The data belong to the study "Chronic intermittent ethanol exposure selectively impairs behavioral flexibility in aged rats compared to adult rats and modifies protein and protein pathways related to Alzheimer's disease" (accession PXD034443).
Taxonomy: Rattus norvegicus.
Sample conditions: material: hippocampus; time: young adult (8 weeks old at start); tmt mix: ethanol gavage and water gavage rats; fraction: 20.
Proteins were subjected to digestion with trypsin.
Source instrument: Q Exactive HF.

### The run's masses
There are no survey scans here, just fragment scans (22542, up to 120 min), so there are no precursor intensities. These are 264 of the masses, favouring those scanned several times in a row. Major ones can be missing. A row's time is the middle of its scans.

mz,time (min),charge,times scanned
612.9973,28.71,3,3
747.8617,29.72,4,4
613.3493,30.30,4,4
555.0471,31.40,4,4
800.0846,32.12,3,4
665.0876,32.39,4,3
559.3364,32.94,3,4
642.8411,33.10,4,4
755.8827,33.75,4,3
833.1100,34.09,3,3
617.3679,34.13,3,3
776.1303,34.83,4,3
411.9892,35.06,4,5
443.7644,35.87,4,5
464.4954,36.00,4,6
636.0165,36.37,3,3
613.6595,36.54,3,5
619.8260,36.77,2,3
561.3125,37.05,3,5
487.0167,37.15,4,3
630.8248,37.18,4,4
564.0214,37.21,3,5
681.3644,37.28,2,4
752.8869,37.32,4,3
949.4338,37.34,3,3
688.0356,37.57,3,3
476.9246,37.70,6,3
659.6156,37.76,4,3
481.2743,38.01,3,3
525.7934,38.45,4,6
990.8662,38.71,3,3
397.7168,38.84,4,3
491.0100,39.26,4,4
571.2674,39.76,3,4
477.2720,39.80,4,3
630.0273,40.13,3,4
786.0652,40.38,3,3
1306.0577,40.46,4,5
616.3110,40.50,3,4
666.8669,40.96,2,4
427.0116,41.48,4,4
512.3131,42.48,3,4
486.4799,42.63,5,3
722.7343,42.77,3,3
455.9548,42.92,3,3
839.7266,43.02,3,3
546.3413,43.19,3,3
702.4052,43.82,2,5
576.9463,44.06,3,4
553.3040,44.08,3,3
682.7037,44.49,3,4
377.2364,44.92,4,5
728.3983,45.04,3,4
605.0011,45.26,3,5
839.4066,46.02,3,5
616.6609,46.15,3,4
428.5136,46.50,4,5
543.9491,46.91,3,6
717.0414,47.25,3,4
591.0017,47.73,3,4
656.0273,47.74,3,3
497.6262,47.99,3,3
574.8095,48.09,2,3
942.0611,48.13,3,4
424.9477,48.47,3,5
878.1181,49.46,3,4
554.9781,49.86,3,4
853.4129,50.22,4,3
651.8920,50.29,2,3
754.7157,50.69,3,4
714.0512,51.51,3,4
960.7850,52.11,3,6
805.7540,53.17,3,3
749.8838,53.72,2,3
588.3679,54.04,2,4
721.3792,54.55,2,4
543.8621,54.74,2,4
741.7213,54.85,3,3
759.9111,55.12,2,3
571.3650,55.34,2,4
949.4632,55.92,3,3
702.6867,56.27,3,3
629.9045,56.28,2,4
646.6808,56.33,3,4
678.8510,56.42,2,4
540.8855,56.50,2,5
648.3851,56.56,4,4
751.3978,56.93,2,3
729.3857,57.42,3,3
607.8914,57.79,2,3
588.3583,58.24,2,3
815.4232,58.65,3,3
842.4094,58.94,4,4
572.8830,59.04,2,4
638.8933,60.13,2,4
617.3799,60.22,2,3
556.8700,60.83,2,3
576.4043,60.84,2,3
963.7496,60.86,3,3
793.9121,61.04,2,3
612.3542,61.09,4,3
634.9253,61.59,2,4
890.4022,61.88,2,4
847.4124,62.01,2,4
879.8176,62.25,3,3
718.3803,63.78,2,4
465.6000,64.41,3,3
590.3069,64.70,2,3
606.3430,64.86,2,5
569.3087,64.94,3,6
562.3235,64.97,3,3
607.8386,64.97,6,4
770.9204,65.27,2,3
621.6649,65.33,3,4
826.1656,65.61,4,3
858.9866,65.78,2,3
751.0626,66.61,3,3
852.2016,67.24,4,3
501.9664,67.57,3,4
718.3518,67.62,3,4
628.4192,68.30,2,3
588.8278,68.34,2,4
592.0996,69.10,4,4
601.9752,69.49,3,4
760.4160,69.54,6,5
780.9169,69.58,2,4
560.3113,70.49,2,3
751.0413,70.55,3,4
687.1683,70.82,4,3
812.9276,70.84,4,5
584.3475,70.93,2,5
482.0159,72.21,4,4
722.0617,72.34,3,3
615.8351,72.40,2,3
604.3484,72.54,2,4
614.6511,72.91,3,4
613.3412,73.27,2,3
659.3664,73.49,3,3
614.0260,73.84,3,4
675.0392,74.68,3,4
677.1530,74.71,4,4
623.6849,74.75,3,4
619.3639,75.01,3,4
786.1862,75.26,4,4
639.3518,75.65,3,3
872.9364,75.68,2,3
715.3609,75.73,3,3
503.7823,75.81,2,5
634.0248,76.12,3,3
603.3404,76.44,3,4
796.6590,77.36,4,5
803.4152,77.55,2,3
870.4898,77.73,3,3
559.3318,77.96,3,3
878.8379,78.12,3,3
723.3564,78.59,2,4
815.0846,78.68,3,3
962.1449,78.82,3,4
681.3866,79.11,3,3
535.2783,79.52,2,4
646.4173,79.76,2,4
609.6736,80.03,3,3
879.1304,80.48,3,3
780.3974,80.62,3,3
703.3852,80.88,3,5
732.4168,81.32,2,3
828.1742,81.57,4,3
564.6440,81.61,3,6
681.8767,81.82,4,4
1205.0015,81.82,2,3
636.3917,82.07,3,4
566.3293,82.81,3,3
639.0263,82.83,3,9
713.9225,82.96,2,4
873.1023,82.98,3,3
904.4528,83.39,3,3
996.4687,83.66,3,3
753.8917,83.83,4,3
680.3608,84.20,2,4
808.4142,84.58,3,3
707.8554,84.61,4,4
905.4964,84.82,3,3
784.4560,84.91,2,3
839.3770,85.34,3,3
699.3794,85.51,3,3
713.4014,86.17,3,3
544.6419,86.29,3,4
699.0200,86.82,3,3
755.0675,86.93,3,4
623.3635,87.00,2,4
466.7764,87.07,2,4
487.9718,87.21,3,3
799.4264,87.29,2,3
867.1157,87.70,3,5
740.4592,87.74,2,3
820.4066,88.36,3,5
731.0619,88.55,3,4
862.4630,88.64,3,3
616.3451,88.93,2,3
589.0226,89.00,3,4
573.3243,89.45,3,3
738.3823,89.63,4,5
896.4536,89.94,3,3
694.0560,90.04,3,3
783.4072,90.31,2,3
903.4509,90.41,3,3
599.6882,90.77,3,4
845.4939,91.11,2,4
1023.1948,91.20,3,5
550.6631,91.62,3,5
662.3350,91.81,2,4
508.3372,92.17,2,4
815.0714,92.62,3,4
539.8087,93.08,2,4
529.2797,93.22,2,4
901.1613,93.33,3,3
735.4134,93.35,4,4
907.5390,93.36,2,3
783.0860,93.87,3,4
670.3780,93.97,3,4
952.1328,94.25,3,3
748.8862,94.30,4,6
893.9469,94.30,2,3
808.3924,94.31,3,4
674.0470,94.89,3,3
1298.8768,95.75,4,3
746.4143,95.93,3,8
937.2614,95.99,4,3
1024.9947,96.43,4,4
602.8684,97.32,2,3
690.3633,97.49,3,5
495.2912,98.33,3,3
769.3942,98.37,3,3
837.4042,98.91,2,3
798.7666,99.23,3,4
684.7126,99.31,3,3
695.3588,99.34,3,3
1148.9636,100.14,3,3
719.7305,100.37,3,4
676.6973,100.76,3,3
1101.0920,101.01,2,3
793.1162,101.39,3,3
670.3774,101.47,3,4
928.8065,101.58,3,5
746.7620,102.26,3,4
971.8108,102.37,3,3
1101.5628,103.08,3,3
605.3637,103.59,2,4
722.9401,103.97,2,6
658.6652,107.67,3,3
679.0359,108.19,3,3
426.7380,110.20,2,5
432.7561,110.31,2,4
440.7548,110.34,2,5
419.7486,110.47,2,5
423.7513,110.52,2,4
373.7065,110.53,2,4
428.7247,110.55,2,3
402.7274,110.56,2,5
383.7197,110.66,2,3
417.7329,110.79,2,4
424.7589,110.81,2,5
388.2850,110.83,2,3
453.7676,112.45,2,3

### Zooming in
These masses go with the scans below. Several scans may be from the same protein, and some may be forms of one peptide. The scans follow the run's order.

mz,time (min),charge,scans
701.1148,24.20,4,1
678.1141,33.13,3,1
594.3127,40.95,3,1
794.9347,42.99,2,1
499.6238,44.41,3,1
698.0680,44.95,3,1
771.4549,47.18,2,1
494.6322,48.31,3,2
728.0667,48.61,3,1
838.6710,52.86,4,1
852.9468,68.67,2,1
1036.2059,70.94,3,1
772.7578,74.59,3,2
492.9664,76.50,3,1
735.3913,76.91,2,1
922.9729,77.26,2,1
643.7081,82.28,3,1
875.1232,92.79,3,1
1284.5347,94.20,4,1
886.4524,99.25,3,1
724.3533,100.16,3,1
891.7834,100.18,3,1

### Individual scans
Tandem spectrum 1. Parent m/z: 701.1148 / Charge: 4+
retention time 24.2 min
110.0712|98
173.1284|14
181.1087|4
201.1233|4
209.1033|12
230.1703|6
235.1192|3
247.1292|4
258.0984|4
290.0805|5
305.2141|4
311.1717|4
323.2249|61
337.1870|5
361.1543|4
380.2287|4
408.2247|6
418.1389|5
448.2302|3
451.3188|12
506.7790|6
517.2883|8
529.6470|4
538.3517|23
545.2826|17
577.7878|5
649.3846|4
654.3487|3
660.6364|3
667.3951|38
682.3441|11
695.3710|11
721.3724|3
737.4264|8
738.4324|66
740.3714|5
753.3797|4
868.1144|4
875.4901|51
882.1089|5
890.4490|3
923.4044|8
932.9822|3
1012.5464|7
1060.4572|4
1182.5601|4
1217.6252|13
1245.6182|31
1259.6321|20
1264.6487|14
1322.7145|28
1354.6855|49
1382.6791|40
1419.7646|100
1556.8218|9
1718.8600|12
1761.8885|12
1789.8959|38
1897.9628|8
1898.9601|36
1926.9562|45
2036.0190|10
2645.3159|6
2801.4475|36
Sequence: [+304.2071]-SLC[+57.0215]EQVSHHPPAAAHHAESK[+304.2071]
How sure: high
Not ruled out: none
From: Oxysterol-binding protein (Osbp, D4A9D8)
Assignments: 1419.76 -> y11; 110.07 -> immonium H; 738.43 -> y4; 875.49 -> y5; 1354.69 -> a9; 1926.96 -> b15; 1382.68 -> b9; 667.40 -> y3; 1789.90 -> b14; 2801.45 -> p; 1898.96 -> a15; 1245.62 -> b8; 1322.71 -> y10; 538.35 -> y2; 545.28 -> PPAAAH internal; 1217.63 -> a8; 209.10 -> AH internal; 1718.86 -> b13; 451.32 -> y1; 1556.82 -> y12; 1012.55 -> y6; 506.78 -> y6²⁺; 408.22 -> PPAAA internal; 290.08 -> C[+57.0215]E internal; 418.14 -> C[+57.0215]EQ internal; 740.37 -> b10²⁺; 337.19 -> PPAA internal; 649.38 -> y3-H2O; 305.21 -> whole tag; 311.17 -> PAAA internal; 181.11 -> AH-CO internal; 235.12 -> HP internal; 448.23 -> PAAAH internal

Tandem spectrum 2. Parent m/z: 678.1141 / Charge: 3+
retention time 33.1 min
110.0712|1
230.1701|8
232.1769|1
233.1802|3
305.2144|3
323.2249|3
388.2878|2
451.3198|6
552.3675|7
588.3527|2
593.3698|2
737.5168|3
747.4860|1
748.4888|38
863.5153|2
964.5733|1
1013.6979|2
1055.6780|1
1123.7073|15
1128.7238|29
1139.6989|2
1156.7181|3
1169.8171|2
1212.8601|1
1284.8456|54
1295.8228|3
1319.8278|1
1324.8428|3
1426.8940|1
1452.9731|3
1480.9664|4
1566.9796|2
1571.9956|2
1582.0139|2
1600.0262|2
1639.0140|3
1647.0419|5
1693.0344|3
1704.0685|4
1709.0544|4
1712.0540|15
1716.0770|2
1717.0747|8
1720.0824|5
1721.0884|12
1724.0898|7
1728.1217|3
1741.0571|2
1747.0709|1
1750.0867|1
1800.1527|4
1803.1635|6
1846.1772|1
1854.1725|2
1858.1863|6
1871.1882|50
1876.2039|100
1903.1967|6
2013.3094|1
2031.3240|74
Sequence: [+304.2071]-K[+304.2071]K[+304.2071]DPVTK[+304.2071]
How sure: high
Not ruled out: none
From: Oxysterol-binding protein (Osbp, D4A9D8)
Assignments: 1284.85 -> b3; 748.49 -> y4; 552.37 -> y2; 451.32 -> y1; 1480.97 -> b5; 305.21 -> whole tag; 737.52 -> b1; 1295.82 -> y6; 1452.97 -> a5; 1169.82 -> b2; 863.52 -> y5; 1582.01 -> b6

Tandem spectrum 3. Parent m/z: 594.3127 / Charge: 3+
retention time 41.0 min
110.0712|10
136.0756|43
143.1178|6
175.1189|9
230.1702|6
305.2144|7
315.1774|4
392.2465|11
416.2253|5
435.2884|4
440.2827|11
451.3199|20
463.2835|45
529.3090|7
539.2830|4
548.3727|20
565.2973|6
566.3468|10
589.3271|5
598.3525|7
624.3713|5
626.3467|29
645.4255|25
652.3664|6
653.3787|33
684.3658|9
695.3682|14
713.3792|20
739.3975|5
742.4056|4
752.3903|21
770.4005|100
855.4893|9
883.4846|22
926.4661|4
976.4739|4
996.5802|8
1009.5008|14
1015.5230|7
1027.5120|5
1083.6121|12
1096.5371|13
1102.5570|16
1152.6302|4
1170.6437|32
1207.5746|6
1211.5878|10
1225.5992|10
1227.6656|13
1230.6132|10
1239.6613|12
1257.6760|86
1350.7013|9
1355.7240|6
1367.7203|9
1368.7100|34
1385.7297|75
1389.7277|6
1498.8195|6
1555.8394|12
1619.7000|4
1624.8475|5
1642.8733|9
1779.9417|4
Sequence: [+304.2071]-MEQPEGC[+57.0215]PPK[+304.2071]
How sure: fairly high
Not ruled out: none
From: Tyrosine-protein kinase (Abl2, F1M0N1)
Assignments: 645.43 -> y3; 548.37 -> y2; 451.32 -> y1; 305.21 -> whole tag; 565.30 -> b2; 976.47 -> b6

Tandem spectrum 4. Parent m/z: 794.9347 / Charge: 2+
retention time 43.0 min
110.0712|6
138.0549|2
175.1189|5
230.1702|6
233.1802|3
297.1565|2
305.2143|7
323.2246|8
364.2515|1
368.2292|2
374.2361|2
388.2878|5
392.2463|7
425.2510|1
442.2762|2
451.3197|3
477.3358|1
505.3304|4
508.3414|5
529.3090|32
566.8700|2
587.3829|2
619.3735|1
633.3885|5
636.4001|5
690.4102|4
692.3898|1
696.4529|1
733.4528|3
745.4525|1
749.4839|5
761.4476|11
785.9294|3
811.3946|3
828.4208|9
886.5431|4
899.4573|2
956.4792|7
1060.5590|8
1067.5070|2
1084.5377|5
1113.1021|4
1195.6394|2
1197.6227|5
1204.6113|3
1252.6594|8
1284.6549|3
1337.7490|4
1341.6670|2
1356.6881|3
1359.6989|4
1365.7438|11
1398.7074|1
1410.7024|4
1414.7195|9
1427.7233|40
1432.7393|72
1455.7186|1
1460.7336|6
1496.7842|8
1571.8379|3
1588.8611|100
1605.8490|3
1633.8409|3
Sequence: [+304.2071]-SIQGAPSDSGPLR
How sure: high
Not ruled out: none
From: Amphiphysin (Amph, O08838)
Assignments: 1588.86 -> p; 529.31 -> y5; 761.45 -> b5; 828.42 -> y8; 1060.56 -> b8; 305.21 -> whole tag; 956.48 -> y10; 392.25 -> b1; 1084.54 -> y11; 175.12 -> y1; 1197.62 -> y12; 633.39 -> b3; 505.33 -> b2; 690.41 -> b4; 811.39 -> y8-NH3; 1204.61 -> b10; 733.45 -> a5; 785.93 -> p-H2O²⁺; 368.23 -> y3-NH3; 899.46 -> y9; 1067.51 -> y11-NH3; 442.28 -> y4; 425.25 -> y4-NH3; 477.34 -> a2; 364.25 -> a1

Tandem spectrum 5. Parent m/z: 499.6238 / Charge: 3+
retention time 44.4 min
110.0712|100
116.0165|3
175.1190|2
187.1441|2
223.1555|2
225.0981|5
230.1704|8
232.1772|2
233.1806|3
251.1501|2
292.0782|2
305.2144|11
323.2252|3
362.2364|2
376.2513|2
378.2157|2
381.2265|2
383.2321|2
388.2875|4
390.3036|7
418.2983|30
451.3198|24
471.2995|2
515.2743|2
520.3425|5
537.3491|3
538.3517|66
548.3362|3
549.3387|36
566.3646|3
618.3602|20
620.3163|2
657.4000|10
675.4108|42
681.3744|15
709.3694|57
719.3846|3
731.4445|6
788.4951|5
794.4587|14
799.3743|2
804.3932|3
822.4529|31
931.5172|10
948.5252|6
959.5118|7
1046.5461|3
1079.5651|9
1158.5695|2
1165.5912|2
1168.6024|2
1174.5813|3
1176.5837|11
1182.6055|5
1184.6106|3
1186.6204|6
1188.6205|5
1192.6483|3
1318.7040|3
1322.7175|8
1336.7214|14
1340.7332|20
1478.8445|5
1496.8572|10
Sequence: [+304.2071]-IMC[+57.0215]LHSK[+304.2071]
How sure: high
Not ruled out: none
From: Calcium/calmodulin-dependent protein kinase kinase 2 (Camkk2, O88831)
Assignments: 110.07 -> immonium H; 538.35 -> y2; 709.37 -> b3; 675.41 -> y3; 549.34 -> b2; 822.45 -> b4; 418.30 -> b1; 451.32 -> y1; 681.37 -> a3; 794.46 -> a4; 305.21 -> whole tag; 931.52 -> a5; 1496.86 -> p; 657.40 -> y3-H2O; 1079.57 -> y6; 959.51 -> b5; 390.30 -> a1; 948.53 -> y5; 788.50 -> y4; 225.10 -> HS internal; 520.34 -> y2-H2O; 1046.55 -> b6; 292.08 -> MC[+57.0215] internal; 223.16 -> LH-CO internal; 251.15 -> LH internal

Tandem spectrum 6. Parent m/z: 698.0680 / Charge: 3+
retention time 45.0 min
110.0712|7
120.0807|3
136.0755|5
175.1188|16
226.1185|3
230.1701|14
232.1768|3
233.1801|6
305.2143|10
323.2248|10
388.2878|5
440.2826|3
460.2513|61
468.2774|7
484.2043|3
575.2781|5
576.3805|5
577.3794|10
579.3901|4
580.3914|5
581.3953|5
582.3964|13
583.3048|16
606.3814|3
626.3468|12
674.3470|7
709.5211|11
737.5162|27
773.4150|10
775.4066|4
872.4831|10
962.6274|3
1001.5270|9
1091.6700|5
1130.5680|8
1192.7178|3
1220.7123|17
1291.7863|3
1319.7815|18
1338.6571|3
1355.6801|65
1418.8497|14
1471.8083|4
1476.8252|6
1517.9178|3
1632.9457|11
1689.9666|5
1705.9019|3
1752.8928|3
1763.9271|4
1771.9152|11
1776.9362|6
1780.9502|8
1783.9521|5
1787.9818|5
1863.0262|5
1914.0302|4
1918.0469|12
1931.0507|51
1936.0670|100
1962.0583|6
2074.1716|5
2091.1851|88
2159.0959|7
Sequence: [+304.2071]-K[+304.2071]PQEEVVVDGVER
How sure: high
Not ruled out: none
From: G protein-coupled receptor associated sorting protein 2 (Gprasp2, D4A542)
Assignments: 1355.68 -> y12; 460.25 -> y4; 737.52 -> b1; 1319.78 -> b6; 1220.71 -> b5; 175.12 -> y1; 1418.85 -> b7; 1632.95 -> b9; 709.52 -> a1; 773.42 -> y7; 872.48 -> y8; 305.21 -> whole tag; 1001.53 -> y9; 1130.57 -> y10; 674.35 -> y6; 1091.67 -> b4; 1689.97 -> b10; 575.28 -> y5; 962.63 -> b3; 1291.79 -> a6; 1517.92 -> b8; 484.20 -> PQEE internal; 226.12 -> PQ internal; 1338.66 -> y12-NH3; 1192.72 -> a5

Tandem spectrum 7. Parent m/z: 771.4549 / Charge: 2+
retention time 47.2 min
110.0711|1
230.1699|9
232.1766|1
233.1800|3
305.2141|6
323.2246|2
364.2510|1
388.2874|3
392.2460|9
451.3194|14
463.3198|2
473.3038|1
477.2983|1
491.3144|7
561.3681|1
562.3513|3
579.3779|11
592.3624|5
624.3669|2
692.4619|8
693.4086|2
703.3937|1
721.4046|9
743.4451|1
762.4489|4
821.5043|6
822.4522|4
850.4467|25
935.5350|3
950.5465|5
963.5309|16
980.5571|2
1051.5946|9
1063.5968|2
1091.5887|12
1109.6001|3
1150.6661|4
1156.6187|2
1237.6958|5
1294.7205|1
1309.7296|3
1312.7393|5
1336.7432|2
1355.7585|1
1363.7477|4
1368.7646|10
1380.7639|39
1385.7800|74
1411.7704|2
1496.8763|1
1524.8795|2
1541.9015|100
Sequence: [+304.2071]-SVTEEIQK[+304.2071]
How sure: high
Not ruled out: none
From: FYVE, RhoGEF and PH domain-containing protein 4 (Fgd4, O88387)
Assignments: 1541.90 -> p; 850.45 -> b5; 963.53 -> b6; 451.32 -> y1; 1091.59 -> b7; 579.38 -> y2; 392.25 -> b1; 721.40 -> b4; 1051.59 -> y6; 692.46 -> y3; 491.31 -> b2; 821.50 -> y4; 305.21 -> whole tag; 950.55 -> y5; 592.36 -> b3; 762.45 -> p-H2O²⁺; 822.45 -> a5; 1150.67 -> y7; 562.35 -> y2-NH3; 935.54 -> a6; 463.32 -> a2; 1063.60 -> a7; 693.41 -> a4; 364.25 -> a1; 473.30 -> b2-H2O; 703.39 -> b4-H2O; 561.37 -> y2-H2O

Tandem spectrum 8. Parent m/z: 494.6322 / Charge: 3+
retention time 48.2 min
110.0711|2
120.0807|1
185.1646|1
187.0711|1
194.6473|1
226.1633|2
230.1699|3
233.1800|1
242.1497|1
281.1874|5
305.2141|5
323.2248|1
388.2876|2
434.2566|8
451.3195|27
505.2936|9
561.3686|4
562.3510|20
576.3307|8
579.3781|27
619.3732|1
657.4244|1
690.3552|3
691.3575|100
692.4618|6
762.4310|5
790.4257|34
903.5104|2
Sequence: [+304.2071]-EAADVIQK[+304.2071]
How sure: high
Not ruled out: none
From: Exocyst complex component 5 (Exoc5, P97878)
Assignments: 691.36 -> b4; 790.43 -> b5; 579.38 -> y2; 451.32 -> y1; 562.35 -> y2-NH3; 505.29 -> b2; 576.33 -> b3; 434.26 -> b1; 692.46 -> y3; 762.43 -> a5; 305.21 -> whole tag; 561.37 -> y2-H2O; 903.51 -> b6; 226.16 -> y1²⁺; 242.15 -> IQ internal; 187.07 -> AD internal

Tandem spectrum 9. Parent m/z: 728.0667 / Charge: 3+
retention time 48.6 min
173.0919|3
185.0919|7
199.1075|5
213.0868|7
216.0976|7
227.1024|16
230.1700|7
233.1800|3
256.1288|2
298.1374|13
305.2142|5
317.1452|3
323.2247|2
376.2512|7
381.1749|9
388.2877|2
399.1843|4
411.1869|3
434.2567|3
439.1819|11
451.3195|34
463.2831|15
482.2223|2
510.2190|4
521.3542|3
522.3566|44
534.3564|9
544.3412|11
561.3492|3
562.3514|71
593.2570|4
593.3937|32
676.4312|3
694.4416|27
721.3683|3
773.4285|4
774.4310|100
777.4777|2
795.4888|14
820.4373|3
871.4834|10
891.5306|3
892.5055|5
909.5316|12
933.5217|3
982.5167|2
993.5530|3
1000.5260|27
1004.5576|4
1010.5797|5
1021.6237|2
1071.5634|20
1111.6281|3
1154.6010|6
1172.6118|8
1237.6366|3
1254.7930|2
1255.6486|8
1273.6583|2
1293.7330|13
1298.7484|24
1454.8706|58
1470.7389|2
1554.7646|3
Sequence: [+304.2071]-ASVPDPEATTNTTAAK[+304.2071]
How sure: high
Not ruled out: none
From: Protein phosphatase 1 regulatory subunit (Ppp1r12b, A6ICC9)
Assignments: 774.43 -> b5; 562.35 -> b3; 522.36 -> y2; 451.32 -> y1; 593.39 -> y3; 694.44 -> y4; 1000.53 -> b7; 1071.56 -> b8; 227.10 -> PE internal; 463.28 -> b2; 795.49 -> y5; 298.14 -> PEA internal; 909.53 -> y6; 544.34 -> b3-H2O; 439.18 -> PDPE internal; 871.48 -> b6; 534.36 -> a3; 1255.65 -> b10-H2O; 1172.61 -> b9; 213.09 -> PD internal; 376.25 -> b1; 216.10 -> TN internal; 185.09 -> PD-CO internal; 1154.60 -> b9-H2O; 199.11 -> PE-CO internal; 1010.58 -> y7; 305.21 -> whole tag; 892.51 -> y6-NH3; 399.18 -> SVPD internal; 510.22 -> PDPEA internal; 993.55 -> y7-NH3; 1111.63 -> y8; 676.43 -> y4-H2O; 317.15 -> TTN internal; 173.09 -> AT internal; 1273.66 -> b10; 777.48 -> y5-H2O; 982.52 -> b7-H2O; 1470.74 -> b12-H2O

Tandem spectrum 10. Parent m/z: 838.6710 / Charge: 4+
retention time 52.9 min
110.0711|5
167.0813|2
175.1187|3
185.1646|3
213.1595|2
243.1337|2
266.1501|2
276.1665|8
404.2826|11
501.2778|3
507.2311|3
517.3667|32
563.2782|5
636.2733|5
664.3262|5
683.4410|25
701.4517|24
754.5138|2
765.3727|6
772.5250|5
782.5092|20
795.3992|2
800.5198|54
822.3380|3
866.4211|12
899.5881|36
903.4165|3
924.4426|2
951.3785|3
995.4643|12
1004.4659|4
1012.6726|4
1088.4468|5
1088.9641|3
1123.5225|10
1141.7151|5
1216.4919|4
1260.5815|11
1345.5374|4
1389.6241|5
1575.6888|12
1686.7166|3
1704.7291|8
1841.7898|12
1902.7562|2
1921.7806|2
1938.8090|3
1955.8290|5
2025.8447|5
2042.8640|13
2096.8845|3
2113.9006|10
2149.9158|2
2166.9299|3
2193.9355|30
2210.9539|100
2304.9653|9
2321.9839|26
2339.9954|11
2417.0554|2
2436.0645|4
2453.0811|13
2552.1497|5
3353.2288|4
Sequence: [+304.2071]-VIPSVVIEPASNHEGEEHQETTTGTETR
How sure: high
Not ruled out: none
From: Amphiphysin (Amph, O08838)
Assignments: 2210.95 -> y20; 800.52 -> b5; 899.59 -> b6; 517.37 -> b2; 2193.94 -> y20-NH3; 2321.98 -> y21-H2O; 683.44 -> b4-H2O; 701.45 -> b4; 782.51 -> b5-H2O; 2453.08 -> y22; 2042.86 -> y18; 1841.79 -> y16; 1575.69 -> y14; 995.46 -> y9; 866.42 -> y8; 2340.00 -> y21; 404.28 -> b1; 1260.58 -> y11; 2113.90 -> y19; 1123.52 -> y10; 276.17 -> y2; 1704.73 -> y15; 765.37 -> y7; 772.53 -> a5; 1389.62 -> y12; 1955.83 -> y17; 110.07 -> immonium H; 2025.84 -> y18-NH3; 1141.72 -> b8; 636.27 -> PASNHE internal; 664.33 -> y6; 2552.15 -> y23; 563.28 -> y5; 1012.67 -> b7; 2436.06 -> y22-NH3; 2096.88 -> y19-NH3; 175.12 -> y1; 1686.72 -> y15-H2O; 1938.81 -> y17-NH3; 185.16 -> VI-CO internal; 507.23 -> PASNH internal; 213.16 -> VI internal; 243.13 -> IE internal

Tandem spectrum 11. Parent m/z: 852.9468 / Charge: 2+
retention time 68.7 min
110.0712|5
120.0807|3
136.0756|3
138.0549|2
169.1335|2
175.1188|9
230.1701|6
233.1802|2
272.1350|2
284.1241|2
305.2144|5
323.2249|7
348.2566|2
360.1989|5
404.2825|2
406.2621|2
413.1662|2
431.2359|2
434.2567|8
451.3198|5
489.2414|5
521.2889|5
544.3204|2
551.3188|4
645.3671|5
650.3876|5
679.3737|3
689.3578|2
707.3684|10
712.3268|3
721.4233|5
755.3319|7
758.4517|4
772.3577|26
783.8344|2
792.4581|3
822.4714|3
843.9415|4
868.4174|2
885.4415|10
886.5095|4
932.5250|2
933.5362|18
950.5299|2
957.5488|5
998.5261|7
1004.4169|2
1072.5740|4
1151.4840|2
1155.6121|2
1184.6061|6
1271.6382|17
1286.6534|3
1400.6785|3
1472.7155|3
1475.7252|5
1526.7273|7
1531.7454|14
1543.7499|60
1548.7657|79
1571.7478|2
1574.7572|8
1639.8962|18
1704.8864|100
Sequence: [+304.2071]-ESWLLPGEEANR
How sure: high
Not ruled out: none
From: G protein-coupled receptor associated sorting protein 2 (Gprasp2, D4A542)
Assignments: 1704.89 -> p; 772.36 -> y7; 933.54 -> b5; 1271.64 -> y11; 885.44 -> y8; 707.37 -> b3; 175.12 -> y1; 434.26 -> b1; 755.33 -> y7-NH3; 998.53 -> y9; 1184.61 -> y10; 360.20 -> y3; 489.24 -> y4; 521.29 -> b2; 305.21 -> whole tag; 843.94 -> p-H2O²⁺; 679.37 -> a3; 284.12 -> PGE internal; 868.42 -> y8-NH3; 413.17 -> PGEE internal; 272.14 -> y2-NH3; 689.36 -> b3-H2O; 406.26 -> a1

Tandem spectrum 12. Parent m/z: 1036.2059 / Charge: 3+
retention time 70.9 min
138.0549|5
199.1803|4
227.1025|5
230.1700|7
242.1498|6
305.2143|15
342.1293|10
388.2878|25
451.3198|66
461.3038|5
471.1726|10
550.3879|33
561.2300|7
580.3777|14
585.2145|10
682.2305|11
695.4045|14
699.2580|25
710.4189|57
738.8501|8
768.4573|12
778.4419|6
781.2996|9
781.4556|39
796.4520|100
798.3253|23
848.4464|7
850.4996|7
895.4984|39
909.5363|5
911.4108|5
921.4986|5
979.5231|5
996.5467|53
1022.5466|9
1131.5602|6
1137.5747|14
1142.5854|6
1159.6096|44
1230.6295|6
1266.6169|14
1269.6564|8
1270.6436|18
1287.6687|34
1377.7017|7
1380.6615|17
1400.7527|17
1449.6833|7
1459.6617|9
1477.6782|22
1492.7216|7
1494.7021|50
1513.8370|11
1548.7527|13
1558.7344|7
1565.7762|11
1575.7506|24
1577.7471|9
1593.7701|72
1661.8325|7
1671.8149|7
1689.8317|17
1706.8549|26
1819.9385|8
Sequence: TDFK[+304.2071]PEDENNVLIQYTNAC[+57.0215]VK[+304.2071]
How sure: high
Not ruled out: none
From: Exocyst complex component 5 (Exoc5, P97878)
Assignments: 796.45 -> b4; 1593.77 -> b11; 451.32 -> y1; 710.42 -> y3; 996.55 -> y6; 1494.70 -> b10; 1159.61 -> y7; 895.50 -> y5; 781.46 -> y4; 1287.67 -> y8; 550.39 -> y2; 1706.85 -> b12; 699.26 -> PEDENN internal; 1575.75 -> b11-H2O; 1477.68 -> b10-NH3; 1270.64 -> y8-NH3; 1400.75 -> y9; 1689.83 -> b12-NH3; 1380.66 -> b9; 305.21 -> whole tag; 1137.57 -> b7; 695.40 -> DFK[+304.2071] internal; 580.38 -> FK[+304.2071] internal; 1266.62 -> b8; 768.46 -> a4; 1513.84 -> y10; 1565.78 -> a11; 471.17 -> PEDE internal; 585.21 -> PEDEN internal; 342.13 -> PED internal; 1022.55 -> b6; 1269.66 -> y8-H2O; 1819.94 -> b13; 738.85 -> b10-H2O²⁺; 1142.59 -> y7-NH3; 242.15 -> IQ internal; 778.44 -> b4-H2O; 979.52 -> y6-NH3; 227.10 -> PE internal

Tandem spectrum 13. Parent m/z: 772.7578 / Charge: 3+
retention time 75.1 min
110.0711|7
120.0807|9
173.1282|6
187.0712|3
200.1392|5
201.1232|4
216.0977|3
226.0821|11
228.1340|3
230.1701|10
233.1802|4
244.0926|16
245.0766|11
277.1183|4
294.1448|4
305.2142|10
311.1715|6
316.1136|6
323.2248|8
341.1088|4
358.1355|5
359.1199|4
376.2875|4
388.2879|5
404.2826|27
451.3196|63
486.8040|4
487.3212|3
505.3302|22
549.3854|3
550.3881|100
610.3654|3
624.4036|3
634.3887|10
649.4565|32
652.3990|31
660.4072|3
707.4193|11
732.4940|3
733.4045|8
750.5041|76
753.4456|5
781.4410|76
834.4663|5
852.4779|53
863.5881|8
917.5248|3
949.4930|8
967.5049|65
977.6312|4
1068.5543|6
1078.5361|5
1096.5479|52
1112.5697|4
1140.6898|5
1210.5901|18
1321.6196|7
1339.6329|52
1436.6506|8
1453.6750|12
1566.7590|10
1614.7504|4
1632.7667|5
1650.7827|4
Sequence: [+304.2071]-VTFEADENENITVVK[+304.2071]
How sure: high
Not ruled out: none
From: Coiled-coil-helix-coiled-coil-helix domain containing 3 (Chchd3, A0A8I6AD55)
Assignments: 550.39 -> y2; 781.44 -> b4; 750.50 -> y4; 967.50 -> b6; 451.32 -> y1; 852.48 -> b5; 1339.63 -> b9; 1096.55 -> b7; 649.46 -> y3; 652.40 -> b3; 404.28 -> b1; 505.33 -> b2; 1210.59 -> b8; 244.09 -> EN internal; 1453.68 -> b10; 226.08 -> EN-H2O internal; 245.08 -> DE internal; 634.39 -> b3-H2O; 1566.76 -> b11; 305.21 -> whole tag; 120.08 -> immonium F; 863.59 -> y5; 1436.65 -> b10-NH3; 949.49 -> b6-H2O; 1321.62 -> b9-H2O; 173.13 -> TV-CO internal; 1068.55 -> a7; 316.11 -> EAD internal; 358.14 -> NEN internal; 1078.54 -> b7-H2O; 753.45 -> a4; 834.47 -> b5-H2O; 200.14 -> NI-CO internal; 376.29 -> a1; 341.11 -> DEN-H2O internal; 201.12 -> TV internal; 1650.78 -> b12-NH3; 277.12 -> FE internal; 977.63 -> y6; 359.12 -> DEN internal; 624.40 -> a3; 732.49 -> y4-H2O; 487.32 -> b2-H2O; 228.13 -> NI internal; 187.07 -> AD internal; 216.10 -> EN-CO internal

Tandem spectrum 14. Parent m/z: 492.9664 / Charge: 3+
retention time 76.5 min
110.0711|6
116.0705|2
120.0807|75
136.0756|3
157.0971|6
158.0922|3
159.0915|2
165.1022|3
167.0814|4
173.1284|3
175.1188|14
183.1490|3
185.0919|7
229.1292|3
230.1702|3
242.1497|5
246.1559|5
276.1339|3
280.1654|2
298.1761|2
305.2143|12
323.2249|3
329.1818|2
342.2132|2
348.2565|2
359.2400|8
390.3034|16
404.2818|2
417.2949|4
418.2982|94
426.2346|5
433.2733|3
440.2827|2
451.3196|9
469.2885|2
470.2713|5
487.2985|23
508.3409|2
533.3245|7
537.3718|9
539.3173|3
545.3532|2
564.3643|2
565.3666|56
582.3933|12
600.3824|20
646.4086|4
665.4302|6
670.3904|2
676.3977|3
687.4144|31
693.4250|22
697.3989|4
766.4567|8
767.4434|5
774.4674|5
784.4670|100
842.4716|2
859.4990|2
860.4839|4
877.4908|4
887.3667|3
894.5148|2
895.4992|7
Sequence: [+304.2071]-LFQPSIQLAR
How sure: high
Not ruled out: none
From: Glutathione hydrolase 1 proenzyme (Ggt1, P07314)
Assignments: 784.47 -> y7; 418.30 -> b1; 120.08 -> immonium F; 565.37 -> b2; 687.41 -> y6; 487.30 -> y4; 693.43 -> b3; 600.38 -> y5; 390.30 -> a1; 175.12 -> y1; 305.21 -> whole tag; 537.37 -> a2; 359.24 -> y3; 766.46 -> y7-H2O; 185.09 -> PS internal; 895.50 -> y8-NH3; 157.10 -> PS-CO internal; 665.43 -> a3; 470.27 -> y4-NH3; 767.44 -> y7-NH3; 426.23 -> QPSI internal; 246.16 -> y2; 242.15 -> IQ internal; 167.08 -> PS-H2O internal; 860.48 -> b5-NH3; 229.13 -> y2-NH3; 158.09 -> y1-NH3; 539.32 -> PSIQL internal; 276.13 -> FQ internal; 676.40 -> b3-NH3; 329.18 -> SIQ internal; 469.29 -> y4-H2O; 342.21 -> y3-NH3; 894.51 -> y8-H2O; 280.17 -> PSI-H2O internal; 298.18 -> PSI internal; 859.50 -> b5-H2O; 670.39 -> y6-NH3

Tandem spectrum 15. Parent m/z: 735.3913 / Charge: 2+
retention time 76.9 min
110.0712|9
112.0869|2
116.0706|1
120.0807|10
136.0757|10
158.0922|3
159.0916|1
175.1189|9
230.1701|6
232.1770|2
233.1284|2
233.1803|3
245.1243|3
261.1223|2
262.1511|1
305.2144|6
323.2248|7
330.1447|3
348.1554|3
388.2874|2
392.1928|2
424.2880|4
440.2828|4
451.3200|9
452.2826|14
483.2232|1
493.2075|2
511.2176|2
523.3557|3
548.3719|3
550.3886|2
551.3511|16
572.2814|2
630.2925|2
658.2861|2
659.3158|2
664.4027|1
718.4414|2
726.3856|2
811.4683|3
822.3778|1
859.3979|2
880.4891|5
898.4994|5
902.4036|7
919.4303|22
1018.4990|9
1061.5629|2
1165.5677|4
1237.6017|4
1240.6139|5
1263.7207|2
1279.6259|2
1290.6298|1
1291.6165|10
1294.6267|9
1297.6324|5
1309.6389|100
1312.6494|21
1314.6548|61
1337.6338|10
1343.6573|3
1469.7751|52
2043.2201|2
Sequence: [+304.2071]-FVPYSYFSR
How sure: high
Not ruled out: none
From: Oxysterol-binding protein (Osbp, D4A9D8)
Assignments: 1469.78 -> p; 919.43 -> y7; 551.35 -> b2; 452.28 -> b1; 120.08 -> immonium F; 136.08 -> immonium Y; 175.12 -> y1; 1018.50 -> y8; 902.40 -> y7-NH3; 305.21 -> whole tag; 898.50 -> b5; 880.49 -> b5-H2O; 424.29 -> a1; 348.16 -> PYS internal; 245.12 -> y2-NH3; 811.47 -> b4; 330.14 -> PYS-H2O internal; 523.36 -> a2; 158.09 -> y1-NH3; 1061.56 -> b6; 659.32 -> y5; 726.39 -> p-H2O²⁺; 511.22 -> PYSY internal; 658.29 -> PYSYF internal; 572.28 -> y4; 112.09 -> immonium R-NH3; 392.19 -> y3-NH3; 822.38 -> y6; 262.15 -> y2

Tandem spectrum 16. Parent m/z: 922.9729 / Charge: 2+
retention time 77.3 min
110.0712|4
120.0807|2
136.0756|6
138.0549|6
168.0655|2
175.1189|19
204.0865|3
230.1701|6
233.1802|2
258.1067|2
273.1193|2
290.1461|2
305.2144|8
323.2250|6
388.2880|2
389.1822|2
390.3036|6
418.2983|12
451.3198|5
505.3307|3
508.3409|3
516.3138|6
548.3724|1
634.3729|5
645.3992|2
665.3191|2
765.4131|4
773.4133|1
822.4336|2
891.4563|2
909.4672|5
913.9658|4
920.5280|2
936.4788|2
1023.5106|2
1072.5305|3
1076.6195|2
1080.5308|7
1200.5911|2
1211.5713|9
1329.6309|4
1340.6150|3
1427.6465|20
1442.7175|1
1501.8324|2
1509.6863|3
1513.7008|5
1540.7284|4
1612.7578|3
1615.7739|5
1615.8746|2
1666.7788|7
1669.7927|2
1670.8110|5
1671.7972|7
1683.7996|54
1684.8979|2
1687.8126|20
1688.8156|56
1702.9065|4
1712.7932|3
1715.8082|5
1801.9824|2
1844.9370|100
Sequence: [+304.2071]-ISEMGSYQELLDR
How sure: high
Not ruled out: none
From: Multidrug resistance-associated protein 1 (Abcc1, Q8CG09)
Assignments: 1844.94 -> p; 1427.65 -> y12; 175.12 -> y1; 418.30 -> b1; 1211.57 -> y10; 305.21 -> whole tag; 1080.53 -> y9; 390.30 -> a1; 516.31 -> y4; 136.08 -> immonium Y; 909.47 -> b6; 634.37 -> b3; 1329.63 -> b9; 913.97 -> p-H2O²⁺; 765.41 -> b4; 1340.62 -> y11; 1072.53 -> b7; 505.33 -> b2; 822.43 -> b5; 891.46 -> b6-H2O; 1200.59 -> b8; 936.48 -> y7; 273.12 -> y2-NH3; 1023.51 -> y8; 290.15 -> y2; 773.41 -> y6; 1442.72 -> b10

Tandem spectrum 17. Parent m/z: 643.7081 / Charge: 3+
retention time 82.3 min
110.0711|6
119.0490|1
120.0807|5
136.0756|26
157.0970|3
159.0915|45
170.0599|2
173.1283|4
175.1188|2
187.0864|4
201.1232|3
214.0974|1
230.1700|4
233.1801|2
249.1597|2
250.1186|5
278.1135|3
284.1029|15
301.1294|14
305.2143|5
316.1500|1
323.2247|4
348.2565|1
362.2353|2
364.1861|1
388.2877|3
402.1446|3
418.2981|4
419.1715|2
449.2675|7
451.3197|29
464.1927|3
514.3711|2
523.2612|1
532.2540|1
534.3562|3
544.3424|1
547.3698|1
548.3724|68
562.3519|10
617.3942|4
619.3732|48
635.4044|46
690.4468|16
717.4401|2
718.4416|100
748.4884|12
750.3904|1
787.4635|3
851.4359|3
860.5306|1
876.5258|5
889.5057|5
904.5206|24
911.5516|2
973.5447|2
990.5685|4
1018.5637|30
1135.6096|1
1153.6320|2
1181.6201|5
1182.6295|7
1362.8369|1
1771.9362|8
Sequence: [+304.2071]-GSIGVWNYISPK[+304.2071]
How sure: high
Not ruled out: none
From: Sodium-dependent neutral amino acid transporter B(0)AT2 (Slc6a15, Q08469)
Assignments: 718.44 -> b5; 548.37 -> y2; 619.37 -> b4; 635.40 -> y3; 159.09 -> immonium W; 1018.56 -> b7; 451.32 -> y1; 136.08 -> immonium Y; 904.52 -> b6; 690.45 -> a5; 301.13 -> WN internal; 748.49 -> y4; 562.35 -> b3; 449.27 -> b2; 1182.63 -> b8 isotope; 250.12 -> NY-CO internal; 305.21 -> whole tag; 876.53 -> a6; 1181.62 -> b8; 617.39 -> y3-H2O; 990.57 -> a7; 173.13 -> SI-CO internal; 278.11 -> NY internal; 201.12 -> SI internal; 534.36 -> a3; 464.19 -> WNY internal; 157.10 -> GV internal; 362.24 -> b1; 1153.63 -> a8; 911.55 -> y5; 544.34 -> b3-H2O; 364.19 -> YIS internal

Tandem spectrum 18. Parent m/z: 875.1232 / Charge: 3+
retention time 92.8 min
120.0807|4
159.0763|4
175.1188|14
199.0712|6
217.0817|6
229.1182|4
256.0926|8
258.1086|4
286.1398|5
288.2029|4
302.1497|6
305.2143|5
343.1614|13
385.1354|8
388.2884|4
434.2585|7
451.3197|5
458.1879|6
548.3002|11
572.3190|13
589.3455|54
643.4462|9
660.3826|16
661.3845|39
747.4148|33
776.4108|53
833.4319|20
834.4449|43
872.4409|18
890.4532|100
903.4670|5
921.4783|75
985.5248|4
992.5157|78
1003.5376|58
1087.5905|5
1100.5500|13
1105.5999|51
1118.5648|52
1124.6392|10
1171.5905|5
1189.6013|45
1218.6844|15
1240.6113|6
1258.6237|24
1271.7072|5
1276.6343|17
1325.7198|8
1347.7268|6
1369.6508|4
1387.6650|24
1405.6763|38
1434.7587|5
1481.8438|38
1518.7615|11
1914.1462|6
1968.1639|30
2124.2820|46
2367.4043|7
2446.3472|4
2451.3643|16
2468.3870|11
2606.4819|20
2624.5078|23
Sequence: [+304.2071]-ENLDGGLDASEILASSSAPGFIR
How sure: high
Not ruled out: none
From: Tyrosine-protein kinase (Abl2, F1M0N1)
Assignments: 890.45 -> b6; 992.52 -> y10; 921.48 -> y9; 1003.54 -> b7; 589.35 -> y5; 776.41 -> b4; 1118.56 -> b8; 1105.60 -> y11; 1189.60 -> b9; 834.44 -> y8; 661.38 -> b3; 1405.68 -> b11; 747.41 -> y7; 1387.67 -> b11-H2O; 1258.62 -> b10-H2O; 833.43 -> b5; 872.44 -> b6-H2O; 1276.63 -> b10; 660.38 -> y6; 1218.68 -> y12; 175.12 -> y1; 572.32 -> y5-NH3; 1100.55 -> b8-H2O; 343.16 -> NLD internal; 548.30 -> b2; 1518.76 -> b12; 434.26 -> b1; 217.08 -> SE internal; 302.15 -> PGF internal; 199.07 -> SE-H2O internal; 1347.73 -> y13; 286.14 -> LDG internal; 305.21 -> whole tag; 1434.76 -> y14; 1171.59 -> b9-H2O; 903.47 -> y9-H2O; 1087.59 -> y11-H2O; 229.12 -> LD internal; 985.52 -> b7-H2O; 159.08 -> AS internal; 288.20 -> y2; 120.08 -> immonium F

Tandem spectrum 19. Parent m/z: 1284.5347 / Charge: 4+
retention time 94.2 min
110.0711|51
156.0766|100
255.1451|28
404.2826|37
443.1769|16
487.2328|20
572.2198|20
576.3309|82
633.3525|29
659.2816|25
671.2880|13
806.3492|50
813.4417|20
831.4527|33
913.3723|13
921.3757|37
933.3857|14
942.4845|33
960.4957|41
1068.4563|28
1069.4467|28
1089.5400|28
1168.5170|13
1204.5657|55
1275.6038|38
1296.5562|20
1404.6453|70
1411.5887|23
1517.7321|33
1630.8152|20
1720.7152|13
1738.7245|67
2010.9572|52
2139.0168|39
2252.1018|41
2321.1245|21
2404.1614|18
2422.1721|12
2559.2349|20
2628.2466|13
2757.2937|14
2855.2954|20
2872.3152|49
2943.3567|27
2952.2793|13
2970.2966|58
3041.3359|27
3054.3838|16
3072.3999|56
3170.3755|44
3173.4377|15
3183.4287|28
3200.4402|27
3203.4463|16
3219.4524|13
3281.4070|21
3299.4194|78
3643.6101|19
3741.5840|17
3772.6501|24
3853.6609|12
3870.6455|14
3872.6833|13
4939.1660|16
Sequence: none found

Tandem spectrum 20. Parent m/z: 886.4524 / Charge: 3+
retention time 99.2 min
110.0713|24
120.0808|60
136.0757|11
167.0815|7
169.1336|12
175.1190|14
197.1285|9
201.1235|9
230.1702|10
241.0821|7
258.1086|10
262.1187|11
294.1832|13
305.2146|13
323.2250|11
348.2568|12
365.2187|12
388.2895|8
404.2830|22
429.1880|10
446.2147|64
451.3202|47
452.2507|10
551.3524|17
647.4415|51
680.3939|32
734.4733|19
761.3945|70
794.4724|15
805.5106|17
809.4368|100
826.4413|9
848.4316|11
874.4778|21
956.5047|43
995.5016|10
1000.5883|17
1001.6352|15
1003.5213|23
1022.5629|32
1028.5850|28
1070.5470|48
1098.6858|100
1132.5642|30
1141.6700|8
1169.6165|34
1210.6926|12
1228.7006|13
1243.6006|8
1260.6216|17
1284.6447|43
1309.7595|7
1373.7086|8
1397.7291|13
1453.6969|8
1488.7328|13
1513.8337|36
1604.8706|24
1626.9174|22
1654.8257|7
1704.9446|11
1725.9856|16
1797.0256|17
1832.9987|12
Sequence: [+304.2071]-VFEEFNVDLQEELPSLW[+15.9949]SR
How sure: low
Not ruled out: [+304.2071]-VFEEFNVDLQEELP[+15.9949]SLWSR, very low
These differ only in where the modification sits.
From: Amphiphysin (Amph, O08838), if the peptide is right
Assignments under the best match: 809.44 -> b4; 761.39 -> y6; 446.21 -> y3-H2O; 120.08 -> immonium F; 1070.55 -> b6; 1284.64 -> b8; 956.50 -> b5; 1169.62 -> b7; 680.39 -> b3; 1132.56 -> y9; 1003.52 -> y8; 404.28 -> b1; 874.48 -> y7; 551.35 -> b2; 1260.62 -> y10; 175.12 -> y1; 1397.73 -> b9; 305.21 -> whole tag; 1488.73 -> y12; 262.12 -> FN internal; 258.11 -> QE internal; 201.12 -> SL internal; 1243.60 -> y10-NH3; 1373.71 -> y11; 1654.83 -> b11

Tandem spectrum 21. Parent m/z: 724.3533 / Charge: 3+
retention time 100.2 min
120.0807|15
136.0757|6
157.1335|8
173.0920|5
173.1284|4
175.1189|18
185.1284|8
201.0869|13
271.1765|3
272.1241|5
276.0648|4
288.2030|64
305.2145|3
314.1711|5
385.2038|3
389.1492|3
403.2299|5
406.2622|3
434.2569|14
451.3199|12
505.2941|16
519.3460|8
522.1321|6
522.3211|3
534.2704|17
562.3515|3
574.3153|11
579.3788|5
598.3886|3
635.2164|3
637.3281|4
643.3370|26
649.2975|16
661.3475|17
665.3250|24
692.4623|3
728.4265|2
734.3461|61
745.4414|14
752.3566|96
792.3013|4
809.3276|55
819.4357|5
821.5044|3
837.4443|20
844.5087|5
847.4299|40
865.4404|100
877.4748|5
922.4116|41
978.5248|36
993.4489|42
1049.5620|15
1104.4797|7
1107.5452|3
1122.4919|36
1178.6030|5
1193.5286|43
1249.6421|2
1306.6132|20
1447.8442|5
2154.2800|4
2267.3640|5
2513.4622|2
Sequence: [+304.2071]-EAC[+57.0215]SILAEALC[+57.0215]DMDIR
How sure: high
Not ruled out: none
From: Protein phosphatase 1 regulatory subunit (Ppp1r12b, A6ICC9)
Assignments: 865.44 -> b5; 752.36 -> b4; 288.20 -> y2; 734.35 -> b4-H2O; 809.33 -> y6; 1193.53 -> y10; 993.45 -> y8; 922.41 -> y7; 847.43 -> b5-H2O; 1122.49 -> y9; 978.52 -> b6; 665.33 -> b3; 1306.61 -> y11; 837.44 -> a5; 175.12 -> y1; 534.27 -> y4; 505.29 -> b2; 649.30 -> y5; 1049.56 -> b7; 434.26 -> b1; 201.09 -> AE internal; 185.13 -> LA internal; 157.13 -> LA-CO internal; 1104.48 -> y9-H2O; 522.13 -> C[+57.0215]DMD internal; 314.17 -> LAE internal; 403.23 -> y3; 272.12 -> AEA internal; 1178.60 -> b8; 173.09 -> AE-CO internal; 276.06 -> C[+57.0215]D internal; 637.33 -> a3; 792.30 -> y6-NH3; 271.18 -> y2-NH3; 406.26 -> a1; 305.21 -> whole tag; 389.15 -> LC[+57.0215]D internal; 1249.64 -> b9

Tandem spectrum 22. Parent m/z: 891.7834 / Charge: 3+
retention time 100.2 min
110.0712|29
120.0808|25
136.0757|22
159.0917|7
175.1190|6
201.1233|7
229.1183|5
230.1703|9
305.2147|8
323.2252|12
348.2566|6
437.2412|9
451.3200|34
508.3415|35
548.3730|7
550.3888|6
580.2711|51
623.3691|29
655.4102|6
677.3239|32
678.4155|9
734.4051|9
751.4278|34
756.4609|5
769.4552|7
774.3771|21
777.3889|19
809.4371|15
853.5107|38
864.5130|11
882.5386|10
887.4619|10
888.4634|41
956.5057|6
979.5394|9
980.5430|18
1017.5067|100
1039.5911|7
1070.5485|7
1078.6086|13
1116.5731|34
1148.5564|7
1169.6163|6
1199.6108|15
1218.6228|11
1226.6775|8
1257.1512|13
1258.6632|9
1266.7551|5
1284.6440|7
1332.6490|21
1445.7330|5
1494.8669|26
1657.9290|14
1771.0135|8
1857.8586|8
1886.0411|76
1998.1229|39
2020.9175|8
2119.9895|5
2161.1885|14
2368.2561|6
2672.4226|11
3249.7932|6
Sequence: [+304.2071]-VFEEFNVDLQEELPSLW[+31.9898]SR
How sure: very low
Not ruled out: none
From: Amphiphysin (Amph, O08838), if the peptide is right
Assignments: 120.08 -> immonium F; 777.39 -> y6; 809.44 -> b4; 305.21 -> whole tag; 159.09 -> immonium W; 1284.64 -> b8; 1070.55 -> b6; 1148.56 -> y9; 1169.62 -> b7; 956.51 -> b5; 175.12 -> y1

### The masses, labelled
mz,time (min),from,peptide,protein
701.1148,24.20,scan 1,[+304.2071]-SLC[+57.0215]EQVSHHPPAAAHHAESK[+304.2071],Osbp
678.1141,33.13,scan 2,[+304.2071]-K[+304.2071]K[+304.2071]DPVTK[+304.2071],Osbp
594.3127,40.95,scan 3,[+304.2071]-MEQPEGC[+57.0215]PPK[+304.2071],Abl2
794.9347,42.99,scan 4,[+304.2071]-SIQGAPSDSGPLR,Amph
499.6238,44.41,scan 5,[+304.2071]-IMC[+57.0215]LHSK[+304.2071],Camkk2
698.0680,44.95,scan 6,[+304.2071]-K[+304.2071]PQEEVVVDGVER,Gprasp2
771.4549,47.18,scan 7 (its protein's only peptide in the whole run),[+304.2071]-SVTEEIQK[+304.2071],Fgd4 (rests on one peptide)
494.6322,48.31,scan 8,[+304.2071]-EAADVIQK[+304.2071],Exoc5
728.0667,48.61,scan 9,[+304.2071]-ASVPDPEATTNTTAAK[+304.2071],Ppp1r12b
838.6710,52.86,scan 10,[+304.2071]-VIPSVVIEPASNHEGEEHQETTTGTETR,Amph
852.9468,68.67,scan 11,[+304.2071]-ESWLLPGEEANR,Gprasp2
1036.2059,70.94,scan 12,TDFK[+304.2071]PEDENNVLIQYTNAC[+57.0215]VK[+304.2071],Exoc5
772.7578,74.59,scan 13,[+304.2071]-VTFEADENENITVVK[+304.2071],Chchd3
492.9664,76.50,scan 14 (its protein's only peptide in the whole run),[+304.2071]-LFQPSIQLAR,Ggt1 (rests on one peptide)
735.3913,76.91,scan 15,[+304.2071]-FVPYSYFSR,Osbp
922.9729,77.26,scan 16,[+304.2071]-ISEMGSYQELLDR,Abcc1
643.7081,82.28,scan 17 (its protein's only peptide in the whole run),[+304.2071]-GSIGVWNYISPK[+304.2071],Slc6a15 (rests on one peptide)
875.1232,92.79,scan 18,[+304.2071]-ENLDGGLDASEILASSSAPGFIR,Abl2
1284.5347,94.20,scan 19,unknown,-
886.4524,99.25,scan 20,[+304.2071]-VFEEFNVDLQEELPSLW[+15.9949]SR (uncertain),"Amph, if the peptide is right"
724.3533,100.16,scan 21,[+304.2071]-EAC[+57.0215]SILAEALC[+57.0215]DMDIR,Ppp1r12b
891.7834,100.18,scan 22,[+304.2071]-VFEEFNVDLQEELPSLW[+31.9898]SR (only a guess),"Amph, if the peptide is right"

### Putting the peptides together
- Scans 1, 2 and 15: 3 peptides of Oxysterol-binding protein (Osbp, D4A9D8). These scans cover residues 513-532, 611-619 and 773-779 of its 805 residues.
- Scans 3 and 18: 2 peptides of Tyrosine-protein kinase (Abl2, F1M0N1). These scans cover residues 502-511 and 588-610 of its 1208 residues.
- Scans 4 and 10: 2 peptides of Amphiphysin (Amph, O08838). These scans cover residues 244-256 and 529-556 of its 683 residues. Scans 20 and 22 may belong here too.
- Scans 6 and 11: 2 peptides of G protein-coupled receptor associated sorting protein 2 (Gprasp2, D4A542). These scans cover residues 17-29 and 338-349 of its 836 residues.
- Scans 8 and 12: 2 peptides of Exocyst complex component 5 (Exoc5, P97878). These scans cover residues 158-165 and 558-578 of its 708 residues.
- Scans 9 and 21: 2 peptides of Protein phosphatase 1 regulatory subunit (Ppp1r12b, A6ICC9). These scans cover residues 264-279 and 753-768 of its 993 residues.